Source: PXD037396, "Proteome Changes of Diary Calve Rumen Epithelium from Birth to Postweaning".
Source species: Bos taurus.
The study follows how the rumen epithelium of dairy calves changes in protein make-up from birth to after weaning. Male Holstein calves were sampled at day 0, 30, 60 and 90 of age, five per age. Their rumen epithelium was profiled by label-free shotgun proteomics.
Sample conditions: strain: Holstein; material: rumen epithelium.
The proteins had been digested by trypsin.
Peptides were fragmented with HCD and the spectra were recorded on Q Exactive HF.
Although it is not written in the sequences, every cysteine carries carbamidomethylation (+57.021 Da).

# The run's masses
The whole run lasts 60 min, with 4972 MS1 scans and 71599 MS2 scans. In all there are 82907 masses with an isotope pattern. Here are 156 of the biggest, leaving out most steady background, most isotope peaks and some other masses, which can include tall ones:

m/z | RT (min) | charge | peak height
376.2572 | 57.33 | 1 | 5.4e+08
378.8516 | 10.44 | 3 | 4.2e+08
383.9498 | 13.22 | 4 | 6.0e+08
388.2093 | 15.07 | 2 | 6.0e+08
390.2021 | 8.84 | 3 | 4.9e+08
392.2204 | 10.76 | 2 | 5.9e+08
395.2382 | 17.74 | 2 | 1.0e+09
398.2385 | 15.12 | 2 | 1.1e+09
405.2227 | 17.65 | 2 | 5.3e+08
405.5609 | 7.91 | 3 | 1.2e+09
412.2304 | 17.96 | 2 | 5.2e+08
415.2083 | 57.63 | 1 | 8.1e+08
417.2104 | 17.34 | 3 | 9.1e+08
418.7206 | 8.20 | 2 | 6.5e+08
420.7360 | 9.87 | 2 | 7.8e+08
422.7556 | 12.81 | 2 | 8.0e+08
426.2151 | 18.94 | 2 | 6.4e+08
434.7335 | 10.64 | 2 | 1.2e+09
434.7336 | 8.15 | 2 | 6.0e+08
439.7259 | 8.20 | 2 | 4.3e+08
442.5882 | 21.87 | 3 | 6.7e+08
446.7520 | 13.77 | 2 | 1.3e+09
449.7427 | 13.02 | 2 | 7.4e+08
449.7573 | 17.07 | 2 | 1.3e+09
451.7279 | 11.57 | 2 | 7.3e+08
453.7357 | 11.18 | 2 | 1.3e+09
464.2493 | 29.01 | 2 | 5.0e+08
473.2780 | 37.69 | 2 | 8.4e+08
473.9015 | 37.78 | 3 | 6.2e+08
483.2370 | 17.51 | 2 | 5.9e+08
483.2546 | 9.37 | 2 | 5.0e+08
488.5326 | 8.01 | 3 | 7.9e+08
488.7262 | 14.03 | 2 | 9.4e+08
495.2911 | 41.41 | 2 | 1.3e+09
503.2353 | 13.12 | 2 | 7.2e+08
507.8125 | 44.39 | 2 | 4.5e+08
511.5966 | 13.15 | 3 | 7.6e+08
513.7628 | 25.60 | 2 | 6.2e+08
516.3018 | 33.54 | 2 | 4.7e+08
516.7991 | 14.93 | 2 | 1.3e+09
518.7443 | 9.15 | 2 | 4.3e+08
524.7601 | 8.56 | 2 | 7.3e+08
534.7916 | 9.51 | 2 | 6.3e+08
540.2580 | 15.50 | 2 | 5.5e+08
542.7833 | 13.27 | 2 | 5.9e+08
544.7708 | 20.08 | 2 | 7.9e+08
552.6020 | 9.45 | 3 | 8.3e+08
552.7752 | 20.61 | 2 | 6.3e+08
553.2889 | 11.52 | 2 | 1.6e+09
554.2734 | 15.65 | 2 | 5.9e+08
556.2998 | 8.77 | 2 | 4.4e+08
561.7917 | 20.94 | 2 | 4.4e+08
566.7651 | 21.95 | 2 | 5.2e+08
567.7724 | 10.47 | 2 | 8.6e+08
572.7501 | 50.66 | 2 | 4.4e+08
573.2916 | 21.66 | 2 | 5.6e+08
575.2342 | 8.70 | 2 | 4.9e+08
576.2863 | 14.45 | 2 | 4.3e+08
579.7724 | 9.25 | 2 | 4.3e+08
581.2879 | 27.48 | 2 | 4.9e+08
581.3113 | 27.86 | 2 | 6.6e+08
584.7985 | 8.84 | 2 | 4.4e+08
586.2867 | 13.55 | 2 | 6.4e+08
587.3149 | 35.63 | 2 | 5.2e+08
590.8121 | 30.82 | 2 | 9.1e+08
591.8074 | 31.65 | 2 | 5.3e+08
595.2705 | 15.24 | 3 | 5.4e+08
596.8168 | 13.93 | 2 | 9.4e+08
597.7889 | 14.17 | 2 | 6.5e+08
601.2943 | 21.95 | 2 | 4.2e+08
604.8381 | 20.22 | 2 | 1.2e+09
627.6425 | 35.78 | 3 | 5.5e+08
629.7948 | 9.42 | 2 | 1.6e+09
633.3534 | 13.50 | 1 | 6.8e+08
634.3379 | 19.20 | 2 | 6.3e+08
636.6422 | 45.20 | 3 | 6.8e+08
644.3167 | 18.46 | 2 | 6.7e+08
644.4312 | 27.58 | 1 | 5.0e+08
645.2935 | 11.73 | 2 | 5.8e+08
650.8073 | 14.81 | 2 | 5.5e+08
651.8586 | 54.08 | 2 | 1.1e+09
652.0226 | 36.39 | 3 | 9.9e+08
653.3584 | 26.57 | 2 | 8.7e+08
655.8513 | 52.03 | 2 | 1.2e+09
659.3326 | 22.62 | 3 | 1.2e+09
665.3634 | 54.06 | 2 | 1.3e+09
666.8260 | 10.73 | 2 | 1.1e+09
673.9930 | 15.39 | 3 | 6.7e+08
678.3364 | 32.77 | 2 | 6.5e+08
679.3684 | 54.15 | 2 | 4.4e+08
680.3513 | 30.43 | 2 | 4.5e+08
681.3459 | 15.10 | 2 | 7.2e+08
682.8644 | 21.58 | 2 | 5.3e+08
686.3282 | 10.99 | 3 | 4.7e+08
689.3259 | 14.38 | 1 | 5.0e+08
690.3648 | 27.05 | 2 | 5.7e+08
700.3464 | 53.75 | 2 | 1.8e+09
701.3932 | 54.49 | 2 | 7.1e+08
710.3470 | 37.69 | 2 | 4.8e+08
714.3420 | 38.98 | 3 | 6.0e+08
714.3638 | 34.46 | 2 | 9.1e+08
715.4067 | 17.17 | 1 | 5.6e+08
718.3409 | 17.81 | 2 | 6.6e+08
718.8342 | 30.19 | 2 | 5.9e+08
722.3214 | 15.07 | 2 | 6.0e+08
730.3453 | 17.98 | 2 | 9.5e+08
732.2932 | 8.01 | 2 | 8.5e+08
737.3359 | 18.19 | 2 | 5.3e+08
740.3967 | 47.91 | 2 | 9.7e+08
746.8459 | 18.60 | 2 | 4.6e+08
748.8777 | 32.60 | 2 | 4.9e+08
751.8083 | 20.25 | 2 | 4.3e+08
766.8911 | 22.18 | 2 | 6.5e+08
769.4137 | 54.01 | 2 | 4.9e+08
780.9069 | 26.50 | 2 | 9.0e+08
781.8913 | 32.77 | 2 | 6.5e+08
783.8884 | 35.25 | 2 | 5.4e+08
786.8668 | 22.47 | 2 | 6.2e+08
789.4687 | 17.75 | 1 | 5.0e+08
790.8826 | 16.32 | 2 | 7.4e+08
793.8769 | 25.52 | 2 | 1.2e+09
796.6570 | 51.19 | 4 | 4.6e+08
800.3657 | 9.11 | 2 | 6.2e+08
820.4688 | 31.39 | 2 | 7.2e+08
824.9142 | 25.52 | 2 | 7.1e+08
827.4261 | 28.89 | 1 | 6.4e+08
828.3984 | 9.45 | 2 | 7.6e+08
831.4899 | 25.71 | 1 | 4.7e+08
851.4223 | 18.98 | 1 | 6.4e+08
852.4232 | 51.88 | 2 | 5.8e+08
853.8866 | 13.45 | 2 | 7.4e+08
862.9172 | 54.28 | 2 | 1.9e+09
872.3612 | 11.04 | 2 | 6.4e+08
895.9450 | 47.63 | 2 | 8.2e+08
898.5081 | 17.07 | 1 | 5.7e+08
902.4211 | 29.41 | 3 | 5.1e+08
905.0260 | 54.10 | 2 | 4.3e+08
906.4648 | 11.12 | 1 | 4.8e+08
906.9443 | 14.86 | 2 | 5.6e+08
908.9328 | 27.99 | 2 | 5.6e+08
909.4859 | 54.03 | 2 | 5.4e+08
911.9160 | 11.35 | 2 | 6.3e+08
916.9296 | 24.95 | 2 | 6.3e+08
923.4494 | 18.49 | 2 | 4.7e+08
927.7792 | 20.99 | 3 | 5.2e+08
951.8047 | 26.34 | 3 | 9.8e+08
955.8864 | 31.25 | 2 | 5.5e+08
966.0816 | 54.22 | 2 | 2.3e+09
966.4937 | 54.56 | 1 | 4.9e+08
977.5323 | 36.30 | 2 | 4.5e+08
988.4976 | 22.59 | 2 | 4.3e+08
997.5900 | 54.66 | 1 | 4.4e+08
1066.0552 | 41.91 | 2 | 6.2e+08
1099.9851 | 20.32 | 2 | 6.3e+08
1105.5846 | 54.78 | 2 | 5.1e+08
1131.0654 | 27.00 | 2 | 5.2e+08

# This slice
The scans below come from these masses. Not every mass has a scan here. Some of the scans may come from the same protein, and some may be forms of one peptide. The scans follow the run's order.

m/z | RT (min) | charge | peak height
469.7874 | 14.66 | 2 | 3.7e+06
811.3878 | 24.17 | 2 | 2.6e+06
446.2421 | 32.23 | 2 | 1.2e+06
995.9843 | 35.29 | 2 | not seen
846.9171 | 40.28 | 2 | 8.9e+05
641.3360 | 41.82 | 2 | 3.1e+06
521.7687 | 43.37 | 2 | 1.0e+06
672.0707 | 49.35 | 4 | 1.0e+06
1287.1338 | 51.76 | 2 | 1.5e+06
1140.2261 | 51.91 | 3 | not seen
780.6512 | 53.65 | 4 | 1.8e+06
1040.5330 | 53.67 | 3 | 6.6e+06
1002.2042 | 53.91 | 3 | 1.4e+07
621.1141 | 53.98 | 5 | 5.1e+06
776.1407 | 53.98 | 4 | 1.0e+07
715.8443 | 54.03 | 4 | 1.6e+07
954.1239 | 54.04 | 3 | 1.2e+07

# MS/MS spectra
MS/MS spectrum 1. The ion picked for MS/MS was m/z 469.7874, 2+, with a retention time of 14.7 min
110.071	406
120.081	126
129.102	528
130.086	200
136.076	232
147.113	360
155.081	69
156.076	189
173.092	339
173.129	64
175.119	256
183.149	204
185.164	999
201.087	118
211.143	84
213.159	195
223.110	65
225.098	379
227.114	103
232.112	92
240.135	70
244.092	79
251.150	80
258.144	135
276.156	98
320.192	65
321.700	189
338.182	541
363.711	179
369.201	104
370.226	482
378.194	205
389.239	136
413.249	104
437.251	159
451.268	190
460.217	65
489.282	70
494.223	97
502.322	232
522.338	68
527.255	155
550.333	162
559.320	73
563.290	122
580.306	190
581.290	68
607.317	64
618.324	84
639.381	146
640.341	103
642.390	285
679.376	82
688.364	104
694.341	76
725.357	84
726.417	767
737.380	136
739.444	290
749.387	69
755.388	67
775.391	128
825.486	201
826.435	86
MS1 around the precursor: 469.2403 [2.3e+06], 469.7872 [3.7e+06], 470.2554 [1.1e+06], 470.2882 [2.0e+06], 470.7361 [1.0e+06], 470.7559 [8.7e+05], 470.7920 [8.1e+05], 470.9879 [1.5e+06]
Top candidate: LVSHLIEK
Assignment confidence: 99%
Alternative assignments: none
From: Plakophilin-3 (PKP3, Q08DQ0)
Identified fragments: 147.113 y1; 276.156 y2; 389.239 y3; 502.322 y4; 639.381 y5; 320.192 y5 2+; 726.417 y6; 363.711 y6 2+; 825.486 y7; 413.249 y7 2+; 213.159 b2; 437.251 b4; 550.333 b5; 129.102 y1-H2O; 130.086 y1-NH3; 258.144 y2-H2O; 185.164 a2; 522.338 a5; 338.182 int SHL; 451.268 int SHLI; 110.071 imm(H)
Probably mixed in: LAHEVGWK (2+, m/z 470.26): 489.282 y4; 607.317 b6; 618.324 y5; 755.388 y6

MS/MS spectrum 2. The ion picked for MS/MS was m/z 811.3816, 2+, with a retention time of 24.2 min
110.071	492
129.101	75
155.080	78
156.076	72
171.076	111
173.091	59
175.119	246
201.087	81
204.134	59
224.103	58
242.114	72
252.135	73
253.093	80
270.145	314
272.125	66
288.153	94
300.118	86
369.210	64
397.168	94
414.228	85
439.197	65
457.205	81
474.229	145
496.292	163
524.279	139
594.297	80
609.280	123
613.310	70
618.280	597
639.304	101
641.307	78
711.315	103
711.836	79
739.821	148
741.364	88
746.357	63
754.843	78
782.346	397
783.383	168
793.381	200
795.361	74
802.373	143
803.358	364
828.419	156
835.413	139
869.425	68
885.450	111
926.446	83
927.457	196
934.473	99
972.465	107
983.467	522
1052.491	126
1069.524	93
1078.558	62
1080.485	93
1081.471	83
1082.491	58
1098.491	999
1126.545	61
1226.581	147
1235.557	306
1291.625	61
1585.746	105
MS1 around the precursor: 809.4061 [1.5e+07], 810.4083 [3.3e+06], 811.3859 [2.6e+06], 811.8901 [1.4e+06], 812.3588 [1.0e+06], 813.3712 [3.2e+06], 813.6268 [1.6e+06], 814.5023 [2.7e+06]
Top candidate: LSSVHN[Deamidated]GGGAFGAAGYR
Assignment confidence: 99%
Alternative assignments: none
From: Plakophilin-3 (PKP3, Q08DQ0)
Identified fragments: 175.119 y1; 594.297 y6; 741.364 y7; 869.425 y9; 926.446 y10; 983.467 y11; 1098.491 y12; 1235.557 y13; 618.280 y13 2+; 754.843 y16 2+; 288.153 b3; 524.279 b5; 639.304 b6; 1081.471 y12-NH3; 270.145 b3-H2O; 369.210 b4-H2O; 802.373 prec-H2O 2+; 253.093 int HN[Deamidated]; 110.071 imm(H)

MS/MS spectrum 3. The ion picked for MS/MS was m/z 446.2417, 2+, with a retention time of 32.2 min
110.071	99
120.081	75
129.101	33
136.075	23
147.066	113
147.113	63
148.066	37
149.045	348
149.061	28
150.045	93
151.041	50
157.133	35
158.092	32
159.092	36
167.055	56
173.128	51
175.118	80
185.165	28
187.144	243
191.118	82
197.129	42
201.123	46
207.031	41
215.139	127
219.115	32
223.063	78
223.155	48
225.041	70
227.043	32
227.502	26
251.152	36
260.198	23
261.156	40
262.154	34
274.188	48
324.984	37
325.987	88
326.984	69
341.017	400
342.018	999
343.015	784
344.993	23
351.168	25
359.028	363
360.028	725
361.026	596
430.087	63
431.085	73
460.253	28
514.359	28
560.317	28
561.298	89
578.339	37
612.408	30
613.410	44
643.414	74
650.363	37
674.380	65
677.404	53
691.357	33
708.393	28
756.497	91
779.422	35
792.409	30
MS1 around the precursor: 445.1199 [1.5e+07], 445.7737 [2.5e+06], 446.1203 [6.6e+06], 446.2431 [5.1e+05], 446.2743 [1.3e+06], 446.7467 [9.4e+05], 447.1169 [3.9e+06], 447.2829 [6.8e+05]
Top candidate: VTMLWNK
Assignment confidence: 90%
Alternative assignments: none
From: Eukaryotic translation initiation factor 2A (EIF2A, A0AAA9SB04)
Identified fragments: 147.113 y1; 261.156 y2; 560.317 y4; 691.357 y5; 792.409 y6; 201.123 b2; 129.101 y1-H2O; 173.128 a2; 159.092 imm(W)

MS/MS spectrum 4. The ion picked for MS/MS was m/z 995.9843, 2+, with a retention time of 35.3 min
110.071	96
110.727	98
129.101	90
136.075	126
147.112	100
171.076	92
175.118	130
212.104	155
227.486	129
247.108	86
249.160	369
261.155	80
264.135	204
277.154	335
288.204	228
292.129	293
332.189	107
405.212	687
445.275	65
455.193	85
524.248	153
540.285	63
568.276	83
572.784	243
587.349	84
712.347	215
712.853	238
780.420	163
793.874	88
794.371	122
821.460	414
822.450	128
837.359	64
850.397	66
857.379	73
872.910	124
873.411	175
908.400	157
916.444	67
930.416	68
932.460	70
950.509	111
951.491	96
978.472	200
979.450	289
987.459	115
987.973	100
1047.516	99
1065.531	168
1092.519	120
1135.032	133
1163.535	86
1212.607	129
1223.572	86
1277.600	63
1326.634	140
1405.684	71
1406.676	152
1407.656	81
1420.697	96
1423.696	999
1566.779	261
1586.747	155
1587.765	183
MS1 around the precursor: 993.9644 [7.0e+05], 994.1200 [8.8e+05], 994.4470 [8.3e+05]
Top candidate: LYQYPNFDEPHAALANK
Assignment confidence: 99%
Alternative assignments: none
From: Eukaryotic translation initiation factor 2A (EIF2A, A0AAA9SB04)
Identified fragments: 147.112 y1; 261.155 y2; 332.189 y3; 445.275 y4; 587.349 y6; 821.460 y8; 950.509 y9; 1065.531 y10; 1212.607 y11; 1326.634 y12; 1423.696 y13; 712.347 y13 2+; 1586.747 y14; 793.874 y14 2+; 277.154 b2; 405.212 b3; 568.276 b4; 129.101 y1-H2O; 1047.516 y10-H2O; 1405.684 y13-H2O; 1406.676 y13-NH3; 249.160 a2; 987.459 prec-NH3 2+; 212.104 int PN; 264.135 int YQ-CO; 292.129 int YQ; 455.193 int YQY; 110.071 imm(H); 136.075 imm(Y); 712.853 y13 2+ M+1; 794.371 y14 2+ M+1

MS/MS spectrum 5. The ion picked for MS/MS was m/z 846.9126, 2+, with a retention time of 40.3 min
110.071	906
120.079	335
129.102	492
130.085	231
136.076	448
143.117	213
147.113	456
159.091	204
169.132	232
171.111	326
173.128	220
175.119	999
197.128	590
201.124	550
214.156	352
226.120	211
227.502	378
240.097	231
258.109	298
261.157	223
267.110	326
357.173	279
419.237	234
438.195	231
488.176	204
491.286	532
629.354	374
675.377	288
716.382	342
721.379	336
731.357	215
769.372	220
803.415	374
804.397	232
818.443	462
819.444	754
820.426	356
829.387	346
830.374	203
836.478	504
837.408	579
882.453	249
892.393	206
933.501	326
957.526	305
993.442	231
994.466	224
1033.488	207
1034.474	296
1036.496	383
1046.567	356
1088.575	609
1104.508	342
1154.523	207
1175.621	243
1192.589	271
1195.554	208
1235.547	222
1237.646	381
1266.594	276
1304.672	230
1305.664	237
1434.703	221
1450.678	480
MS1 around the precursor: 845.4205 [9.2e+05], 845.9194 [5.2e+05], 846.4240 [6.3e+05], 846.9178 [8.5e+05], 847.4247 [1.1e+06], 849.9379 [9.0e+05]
Top candidate: TADM[Oxidation]AVMGLASPLNTGK
Assignment confidence: 90%
Alternative assignments: none
From: Collagen type XV alpha 1 chain (COL15A1, F1MUC5)
Identified fragments: 147.113 y1; 629.354 y6; 716.382 y7; 957.526 y10; 1088.575 y11; 129.102 y1-H2O; 130.085 y1-NH3; 488.176 b5-H2O

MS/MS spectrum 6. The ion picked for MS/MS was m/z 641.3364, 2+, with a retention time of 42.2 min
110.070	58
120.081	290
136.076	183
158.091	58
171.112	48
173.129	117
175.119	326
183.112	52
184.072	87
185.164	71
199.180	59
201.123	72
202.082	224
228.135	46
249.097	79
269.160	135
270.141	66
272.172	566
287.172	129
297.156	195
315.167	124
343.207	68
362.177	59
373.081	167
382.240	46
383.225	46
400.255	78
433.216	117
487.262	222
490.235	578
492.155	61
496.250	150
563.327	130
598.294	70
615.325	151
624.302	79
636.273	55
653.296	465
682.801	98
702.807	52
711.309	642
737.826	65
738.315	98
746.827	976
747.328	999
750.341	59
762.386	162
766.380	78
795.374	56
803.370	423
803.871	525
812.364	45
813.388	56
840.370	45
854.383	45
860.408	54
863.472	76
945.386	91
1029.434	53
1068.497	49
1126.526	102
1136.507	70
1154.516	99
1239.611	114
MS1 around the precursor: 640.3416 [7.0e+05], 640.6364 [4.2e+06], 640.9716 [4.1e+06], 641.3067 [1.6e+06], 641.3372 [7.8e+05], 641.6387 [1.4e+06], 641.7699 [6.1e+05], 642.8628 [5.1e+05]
Top candidate: unassigned

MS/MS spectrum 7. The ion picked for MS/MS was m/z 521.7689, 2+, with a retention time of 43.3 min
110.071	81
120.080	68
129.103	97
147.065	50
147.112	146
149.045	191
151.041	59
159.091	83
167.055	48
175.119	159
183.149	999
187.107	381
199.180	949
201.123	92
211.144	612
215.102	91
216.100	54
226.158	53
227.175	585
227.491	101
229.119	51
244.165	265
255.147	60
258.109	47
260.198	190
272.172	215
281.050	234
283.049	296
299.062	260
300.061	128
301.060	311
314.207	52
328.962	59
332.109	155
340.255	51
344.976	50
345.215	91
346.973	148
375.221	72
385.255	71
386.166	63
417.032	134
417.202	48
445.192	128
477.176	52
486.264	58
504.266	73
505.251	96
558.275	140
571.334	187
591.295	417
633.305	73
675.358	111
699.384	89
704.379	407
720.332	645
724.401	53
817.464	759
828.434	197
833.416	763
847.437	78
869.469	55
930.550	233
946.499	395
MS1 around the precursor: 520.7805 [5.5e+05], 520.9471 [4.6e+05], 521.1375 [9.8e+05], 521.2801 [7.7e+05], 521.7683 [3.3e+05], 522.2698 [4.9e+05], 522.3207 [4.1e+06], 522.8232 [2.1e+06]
Top candidate: DVEQWLPR
Assignment confidence: 90%
Alternative assignments: none
From: ATP-dependent (S)-NAD(P)H-hydrate dehydratase (NAXD, E1BNQ4)
Identified fragments: 175.119 y1; 272.172 y2; 385.255 y3; 571.334 y4; 828.434 y6; 215.102 b2; 255.147 y2-NH3; 187.107 a2; 159.091 imm(W)
Probably mixed in: ILLISEDLK (2+, m/z 522.32): 147.112 y1; 227.175 b2; 260.198 y2; 375.221 y3; 504.266 y4; 591.295 y5; 704.379 y6; 817.464 y7; 930.550 y8

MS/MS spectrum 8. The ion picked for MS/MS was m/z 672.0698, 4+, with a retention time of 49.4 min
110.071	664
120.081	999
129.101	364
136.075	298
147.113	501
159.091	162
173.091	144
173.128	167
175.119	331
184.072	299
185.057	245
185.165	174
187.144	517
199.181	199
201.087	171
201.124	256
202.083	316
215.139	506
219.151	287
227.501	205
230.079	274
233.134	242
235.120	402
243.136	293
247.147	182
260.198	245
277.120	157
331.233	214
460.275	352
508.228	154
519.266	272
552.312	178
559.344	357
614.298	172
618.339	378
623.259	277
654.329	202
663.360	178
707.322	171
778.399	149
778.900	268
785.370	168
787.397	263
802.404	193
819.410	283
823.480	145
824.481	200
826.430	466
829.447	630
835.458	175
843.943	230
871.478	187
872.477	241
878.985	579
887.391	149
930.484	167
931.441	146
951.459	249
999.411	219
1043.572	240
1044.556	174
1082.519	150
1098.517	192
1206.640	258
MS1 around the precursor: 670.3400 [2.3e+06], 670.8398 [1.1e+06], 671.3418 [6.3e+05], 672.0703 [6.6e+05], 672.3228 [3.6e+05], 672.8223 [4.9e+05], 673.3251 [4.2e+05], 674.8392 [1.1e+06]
Top candidate: NDPHLCDFIETHYLNEQVEAIK
Assignment confidence: 99%
Alternative assignments: none
From: Ferritin heavy chain (FTH1, O46414)
Identified fragments: 147.113 y1; 260.198 y2; 331.233 y3; 460.275 y4; 559.344 y5; 930.484 y8; 1043.572 y9; 1206.640 y10; 787.397 y13 2+; 843.943 y14 2+; 819.410 y20 3+; 230.079 b2; 999.411 b8; 129.101 y1-H2O; 778.399 y13-H2O 2+; 202.083 a2; 623.259 int PHLCD; 110.071 imm(H); 120.081 imm(F); 136.075 imm(Y); 778.900 y13-H2O 2+ M+1

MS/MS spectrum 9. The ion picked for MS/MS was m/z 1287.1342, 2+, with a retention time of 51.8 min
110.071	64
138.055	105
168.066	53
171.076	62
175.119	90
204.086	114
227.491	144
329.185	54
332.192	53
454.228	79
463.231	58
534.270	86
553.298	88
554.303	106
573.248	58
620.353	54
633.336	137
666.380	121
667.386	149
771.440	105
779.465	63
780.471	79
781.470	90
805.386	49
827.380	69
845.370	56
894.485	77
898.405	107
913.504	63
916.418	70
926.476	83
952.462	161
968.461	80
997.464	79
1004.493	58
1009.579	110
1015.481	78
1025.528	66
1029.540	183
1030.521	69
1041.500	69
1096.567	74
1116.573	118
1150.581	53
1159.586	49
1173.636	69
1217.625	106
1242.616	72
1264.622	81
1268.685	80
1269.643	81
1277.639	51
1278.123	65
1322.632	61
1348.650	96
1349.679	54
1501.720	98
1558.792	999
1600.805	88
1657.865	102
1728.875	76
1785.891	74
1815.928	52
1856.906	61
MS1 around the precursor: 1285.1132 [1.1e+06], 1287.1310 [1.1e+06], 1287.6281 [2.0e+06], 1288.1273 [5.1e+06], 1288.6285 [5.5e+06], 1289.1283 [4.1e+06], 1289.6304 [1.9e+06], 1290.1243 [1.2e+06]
Top candidate: SLQDEGQSAVPLMTSPEAVVAMGQK
Assignment confidence: 99%
Alternative assignments: none
From: Microtubule-associated protein 4 (MAP4, P36225)
Identified fragments: 332.192 y3; 463.231 y4; 534.270 y5; 633.336 y6; 1029.540 y10; 1116.573 y11; 1217.625 y12; 1348.650 y13; 1558.792 y15; 1657.865 y16; 1728.875 y17; 1815.928 y18; 329.185 b3; 573.248 b5; 845.370 b8; 916.418 b9; 1015.481 b10; 898.405 b9-H2O; 997.464 b10-H2O; 1278.123 prec-H2O 2+

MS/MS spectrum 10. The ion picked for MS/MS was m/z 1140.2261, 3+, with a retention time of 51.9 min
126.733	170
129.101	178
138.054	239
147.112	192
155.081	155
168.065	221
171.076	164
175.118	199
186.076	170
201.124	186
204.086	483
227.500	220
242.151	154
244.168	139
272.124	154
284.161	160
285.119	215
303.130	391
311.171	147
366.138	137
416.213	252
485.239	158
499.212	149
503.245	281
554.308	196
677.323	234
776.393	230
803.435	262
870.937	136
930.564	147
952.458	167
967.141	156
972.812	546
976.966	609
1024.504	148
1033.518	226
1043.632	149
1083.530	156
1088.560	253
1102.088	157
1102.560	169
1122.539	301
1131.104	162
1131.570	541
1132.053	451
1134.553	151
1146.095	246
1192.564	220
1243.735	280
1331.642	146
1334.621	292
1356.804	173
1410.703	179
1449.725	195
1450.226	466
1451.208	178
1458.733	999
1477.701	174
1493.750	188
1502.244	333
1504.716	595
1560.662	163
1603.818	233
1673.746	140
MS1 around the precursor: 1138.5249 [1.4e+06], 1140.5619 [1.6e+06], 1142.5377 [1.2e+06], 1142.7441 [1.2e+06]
Top candidate: SSQLSPGTNEQSSATAGDSEQIAELKQELATLK
Assignment confidence: 90%
Alternative assignments: none
From: General vesicular transport factor p115 (USO1, P41541)
Identified fragments: 147.112 y1; 930.564 y8; 1043.632 y9; 1243.735 y11; 1356.804 y12; 1102.088 y21 2+; 1458.733 y28 2+; 1502.244 y29 2+; 303.130 b3; 416.213 b4; 503.245 b5; 129.101 y1-H2O; 1449.725 y28-H2O 2+; 1450.226 y28-NH3 2+; 1493.750 y29-NH3 2+; 285.119 b3-H2O; 485.239 b5-H2O; 1134.553 prec-NH3 3+; 499.212 int PGTNE

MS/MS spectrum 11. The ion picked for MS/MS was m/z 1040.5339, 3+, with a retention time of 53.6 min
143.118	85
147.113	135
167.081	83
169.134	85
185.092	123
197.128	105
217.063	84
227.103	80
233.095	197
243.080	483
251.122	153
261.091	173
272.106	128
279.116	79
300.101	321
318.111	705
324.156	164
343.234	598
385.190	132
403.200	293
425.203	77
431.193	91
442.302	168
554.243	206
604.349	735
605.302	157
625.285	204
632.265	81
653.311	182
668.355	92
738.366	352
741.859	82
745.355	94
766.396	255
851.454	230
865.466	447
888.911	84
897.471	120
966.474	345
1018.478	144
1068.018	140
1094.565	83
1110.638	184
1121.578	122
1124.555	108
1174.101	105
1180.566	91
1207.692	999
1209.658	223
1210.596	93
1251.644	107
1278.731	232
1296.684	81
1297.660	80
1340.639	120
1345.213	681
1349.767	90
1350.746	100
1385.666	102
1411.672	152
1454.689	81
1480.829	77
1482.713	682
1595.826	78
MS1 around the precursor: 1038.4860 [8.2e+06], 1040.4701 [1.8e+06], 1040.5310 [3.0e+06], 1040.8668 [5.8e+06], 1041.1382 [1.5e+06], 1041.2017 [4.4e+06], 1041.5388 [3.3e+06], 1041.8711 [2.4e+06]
Top candidate: EMGLPPETEAILDKDMAAPPETEVIVPVK
Assignment confidence: 90%
Alternative assignments: none
From: Microtubule-associated protein 4 (MAP4, P36225)
Identified fragments: 147.113 y1; 343.234 y3; 442.302 y4; 1110.638 y10; 1207.692 y11; 604.349 y11 2+; 1278.731 y12; 1349.767 y13; 1595.826 y15; 1296.684 y24 2+; 1345.213 y25 2+; 261.091 b2; 318.111 b3; 431.193 b4; 243.080 b2-H2O; 300.101 b3-H2O; 233.095 a2; 403.200 a4; 169.134 int VP-CO; 197.128 int VP; 227.103 int PE; 324.156 int PPE; 425.203 int PPET; 554.243 int PPETE; 625.285 int PPETEA; 653.311 int PPETEV

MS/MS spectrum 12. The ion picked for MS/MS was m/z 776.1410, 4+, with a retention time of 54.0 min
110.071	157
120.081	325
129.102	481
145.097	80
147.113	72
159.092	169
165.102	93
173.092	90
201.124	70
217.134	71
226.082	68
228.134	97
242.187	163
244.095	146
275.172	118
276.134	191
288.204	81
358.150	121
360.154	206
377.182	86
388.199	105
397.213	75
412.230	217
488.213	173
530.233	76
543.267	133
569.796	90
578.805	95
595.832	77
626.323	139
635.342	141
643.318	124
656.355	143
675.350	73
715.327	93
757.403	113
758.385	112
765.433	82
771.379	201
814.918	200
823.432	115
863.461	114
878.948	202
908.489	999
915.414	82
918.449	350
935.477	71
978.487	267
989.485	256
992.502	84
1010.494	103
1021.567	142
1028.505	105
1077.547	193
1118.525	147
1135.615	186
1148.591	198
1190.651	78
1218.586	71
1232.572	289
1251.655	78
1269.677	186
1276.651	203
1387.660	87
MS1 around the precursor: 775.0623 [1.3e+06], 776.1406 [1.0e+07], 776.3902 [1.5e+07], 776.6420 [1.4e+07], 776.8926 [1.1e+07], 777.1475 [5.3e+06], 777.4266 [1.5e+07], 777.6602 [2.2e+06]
Top candidate: IKVDEFVTHSLPFDQINEAFDLMHAGK
Assignment confidence: 99%
Alternative assignments: none
From: Alcohol dehydrogenase class-3 (ADH5, Q3ZC42)
Identified fragments: 147.113 y1; 275.172 y3; 412.230 y4; 543.267 y5; 656.355 y6; 771.379 y7; 918.449 y8; 989.485 y9; 1118.525 y10; 1232.572 y11; 242.187 b2; 578.805 b10 2+; 1269.677 b11; 635.342 b11 2+; 757.403 b13 2+; 814.918 b14 2+; 878.948 b15 2+; 935.477 b16 2+; 992.502 b17 2+; 129.102 y1-H2O; 377.182 y7-H2O 2+; 569.796 b10-H2O 2+; 1251.655 b11-H2O; 675.350 b12-NH3 2+; 201.124 int VT; 228.134 int IN; 360.154 int PFD; 488.213 int PFDQ; 110.071 imm(H); 120.081 imm(F)

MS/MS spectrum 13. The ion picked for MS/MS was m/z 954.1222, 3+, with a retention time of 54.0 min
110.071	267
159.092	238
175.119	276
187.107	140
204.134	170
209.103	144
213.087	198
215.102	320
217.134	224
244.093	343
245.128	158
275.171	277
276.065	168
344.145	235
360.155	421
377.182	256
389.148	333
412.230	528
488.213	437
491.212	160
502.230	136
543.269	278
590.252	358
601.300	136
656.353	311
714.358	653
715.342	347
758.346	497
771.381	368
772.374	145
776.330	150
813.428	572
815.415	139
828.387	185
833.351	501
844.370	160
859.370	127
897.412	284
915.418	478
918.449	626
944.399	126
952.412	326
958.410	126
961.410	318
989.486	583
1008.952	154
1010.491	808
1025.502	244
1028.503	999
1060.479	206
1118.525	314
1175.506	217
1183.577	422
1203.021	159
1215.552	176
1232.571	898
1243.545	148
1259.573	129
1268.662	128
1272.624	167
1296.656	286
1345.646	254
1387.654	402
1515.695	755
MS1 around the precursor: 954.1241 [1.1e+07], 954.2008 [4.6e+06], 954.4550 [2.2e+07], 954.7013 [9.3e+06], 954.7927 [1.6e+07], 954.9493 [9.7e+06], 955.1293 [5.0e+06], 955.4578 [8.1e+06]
Compared with scan 12, this peptide measures about 241.19 Da lighter. Recurring here: that scan's y4, y5, y6, y7, y8, y9, y10 and y11. Shifted by that mass: that scan's b11 to 1028.503 (b9 here).
Top candidate: VDEFVTHSLPFDQINEAFDLMHAGK
Assignment confidence: 99%
Alternative assignments: none
From: Alcohol dehydrogenase class-3 (ADH5, Q3ZC42)
Identified fragments: 204.134 y2; 275.171 y3; 412.230 y4; 543.269 y5; 656.353 y6; 771.381 y7; 918.449 y8; 989.486 y9; 1118.525 y10; 1232.571 y11; 1345.646 y12; 215.102 b2; 344.145 b3; 491.212 b4; 828.387 b7; 915.418 b8; 1028.503 b9; 1272.624 b11; 1387.654 b12; 1515.695 b13; 1215.552 y11-NH3; 897.412 b8-H2O; 1010.491 b9-H2O; 187.107 a2; 209.103 int HA; 217.134 int PF-CO; 244.093 int DQ; 245.128 int PF; 360.155 int PFD; 488.213 int PFDQ; 601.300 int PFDQI; 715.342 int PFDQIN; 110.071 imm(H)

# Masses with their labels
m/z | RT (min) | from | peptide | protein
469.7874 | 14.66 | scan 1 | LVSHLIEK | PKP3
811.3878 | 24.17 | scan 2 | LSSVHN[Deamidated]GGGAFGAAGYR | PKP3
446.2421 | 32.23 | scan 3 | VTMLWNK | EIF2A
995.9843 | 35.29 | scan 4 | LYQYPNFDEPHAALANK | EIF2A
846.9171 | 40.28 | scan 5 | TADM[Oxidation]AVMGLASPLNTGK | COL15A1
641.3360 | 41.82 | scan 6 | unassigned | -
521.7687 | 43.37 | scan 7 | DVEQWLPR | NAXD
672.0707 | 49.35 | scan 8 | NDPHLCDFIETHYLNEQVEAIK | FTH1
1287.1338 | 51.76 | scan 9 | SLQDEGQSAVPLMTSPEAVVAMGQK | MAP4
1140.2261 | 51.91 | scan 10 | SSQLSPGTNEQSSATAGDSEQIAELKQELATLK | USO1
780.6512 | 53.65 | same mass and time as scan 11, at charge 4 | EMGLPPETEAILDKDMAAPPETEVIVPVK | MAP4
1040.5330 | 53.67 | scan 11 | EMGLPPETEAILDKDMAAPPETEVIVPVK | MAP4
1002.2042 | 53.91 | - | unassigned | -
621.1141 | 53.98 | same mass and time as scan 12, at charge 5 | IKVDEFVTHSLPFDQINEAFDLMHAGK | ADH5
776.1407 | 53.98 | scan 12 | IKVDEFVTHSLPFDQINEAFDLMHAGK | ADH5
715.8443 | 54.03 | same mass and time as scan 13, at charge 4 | VDEFVTHSLPFDQINEAFDLMHAGK | ADH5
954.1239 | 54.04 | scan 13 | VDEFVTHSLPFDQINEAFDLMHAGK | ADH5

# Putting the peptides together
- Scans 1 and 2: 2 peptides of Plakophilin-3 (PKP3, Q08DQ0). These scans cover residues 132-148 and 692-699 of its 793 residues.
- Scans 3 and 4: 2 peptides of Eukaryotic translation initiation factor 2A (EIF2A, A0AAA9SB04). These scans cover residues 200-216 and 224-230 of its 613 residues.
- Scans 9 and 11: 2 peptides of Microtubule-associated protein 4 (MAP4, P36225). These scans cover residues 423-451 and 558-582 of its 1072 residues.
- Scans 12 and 13: 2 peptides of Alcohol dehydrogenase class-3 (ADH5, Q3ZC42). These scans cover residues 340-366 of its 374 residues.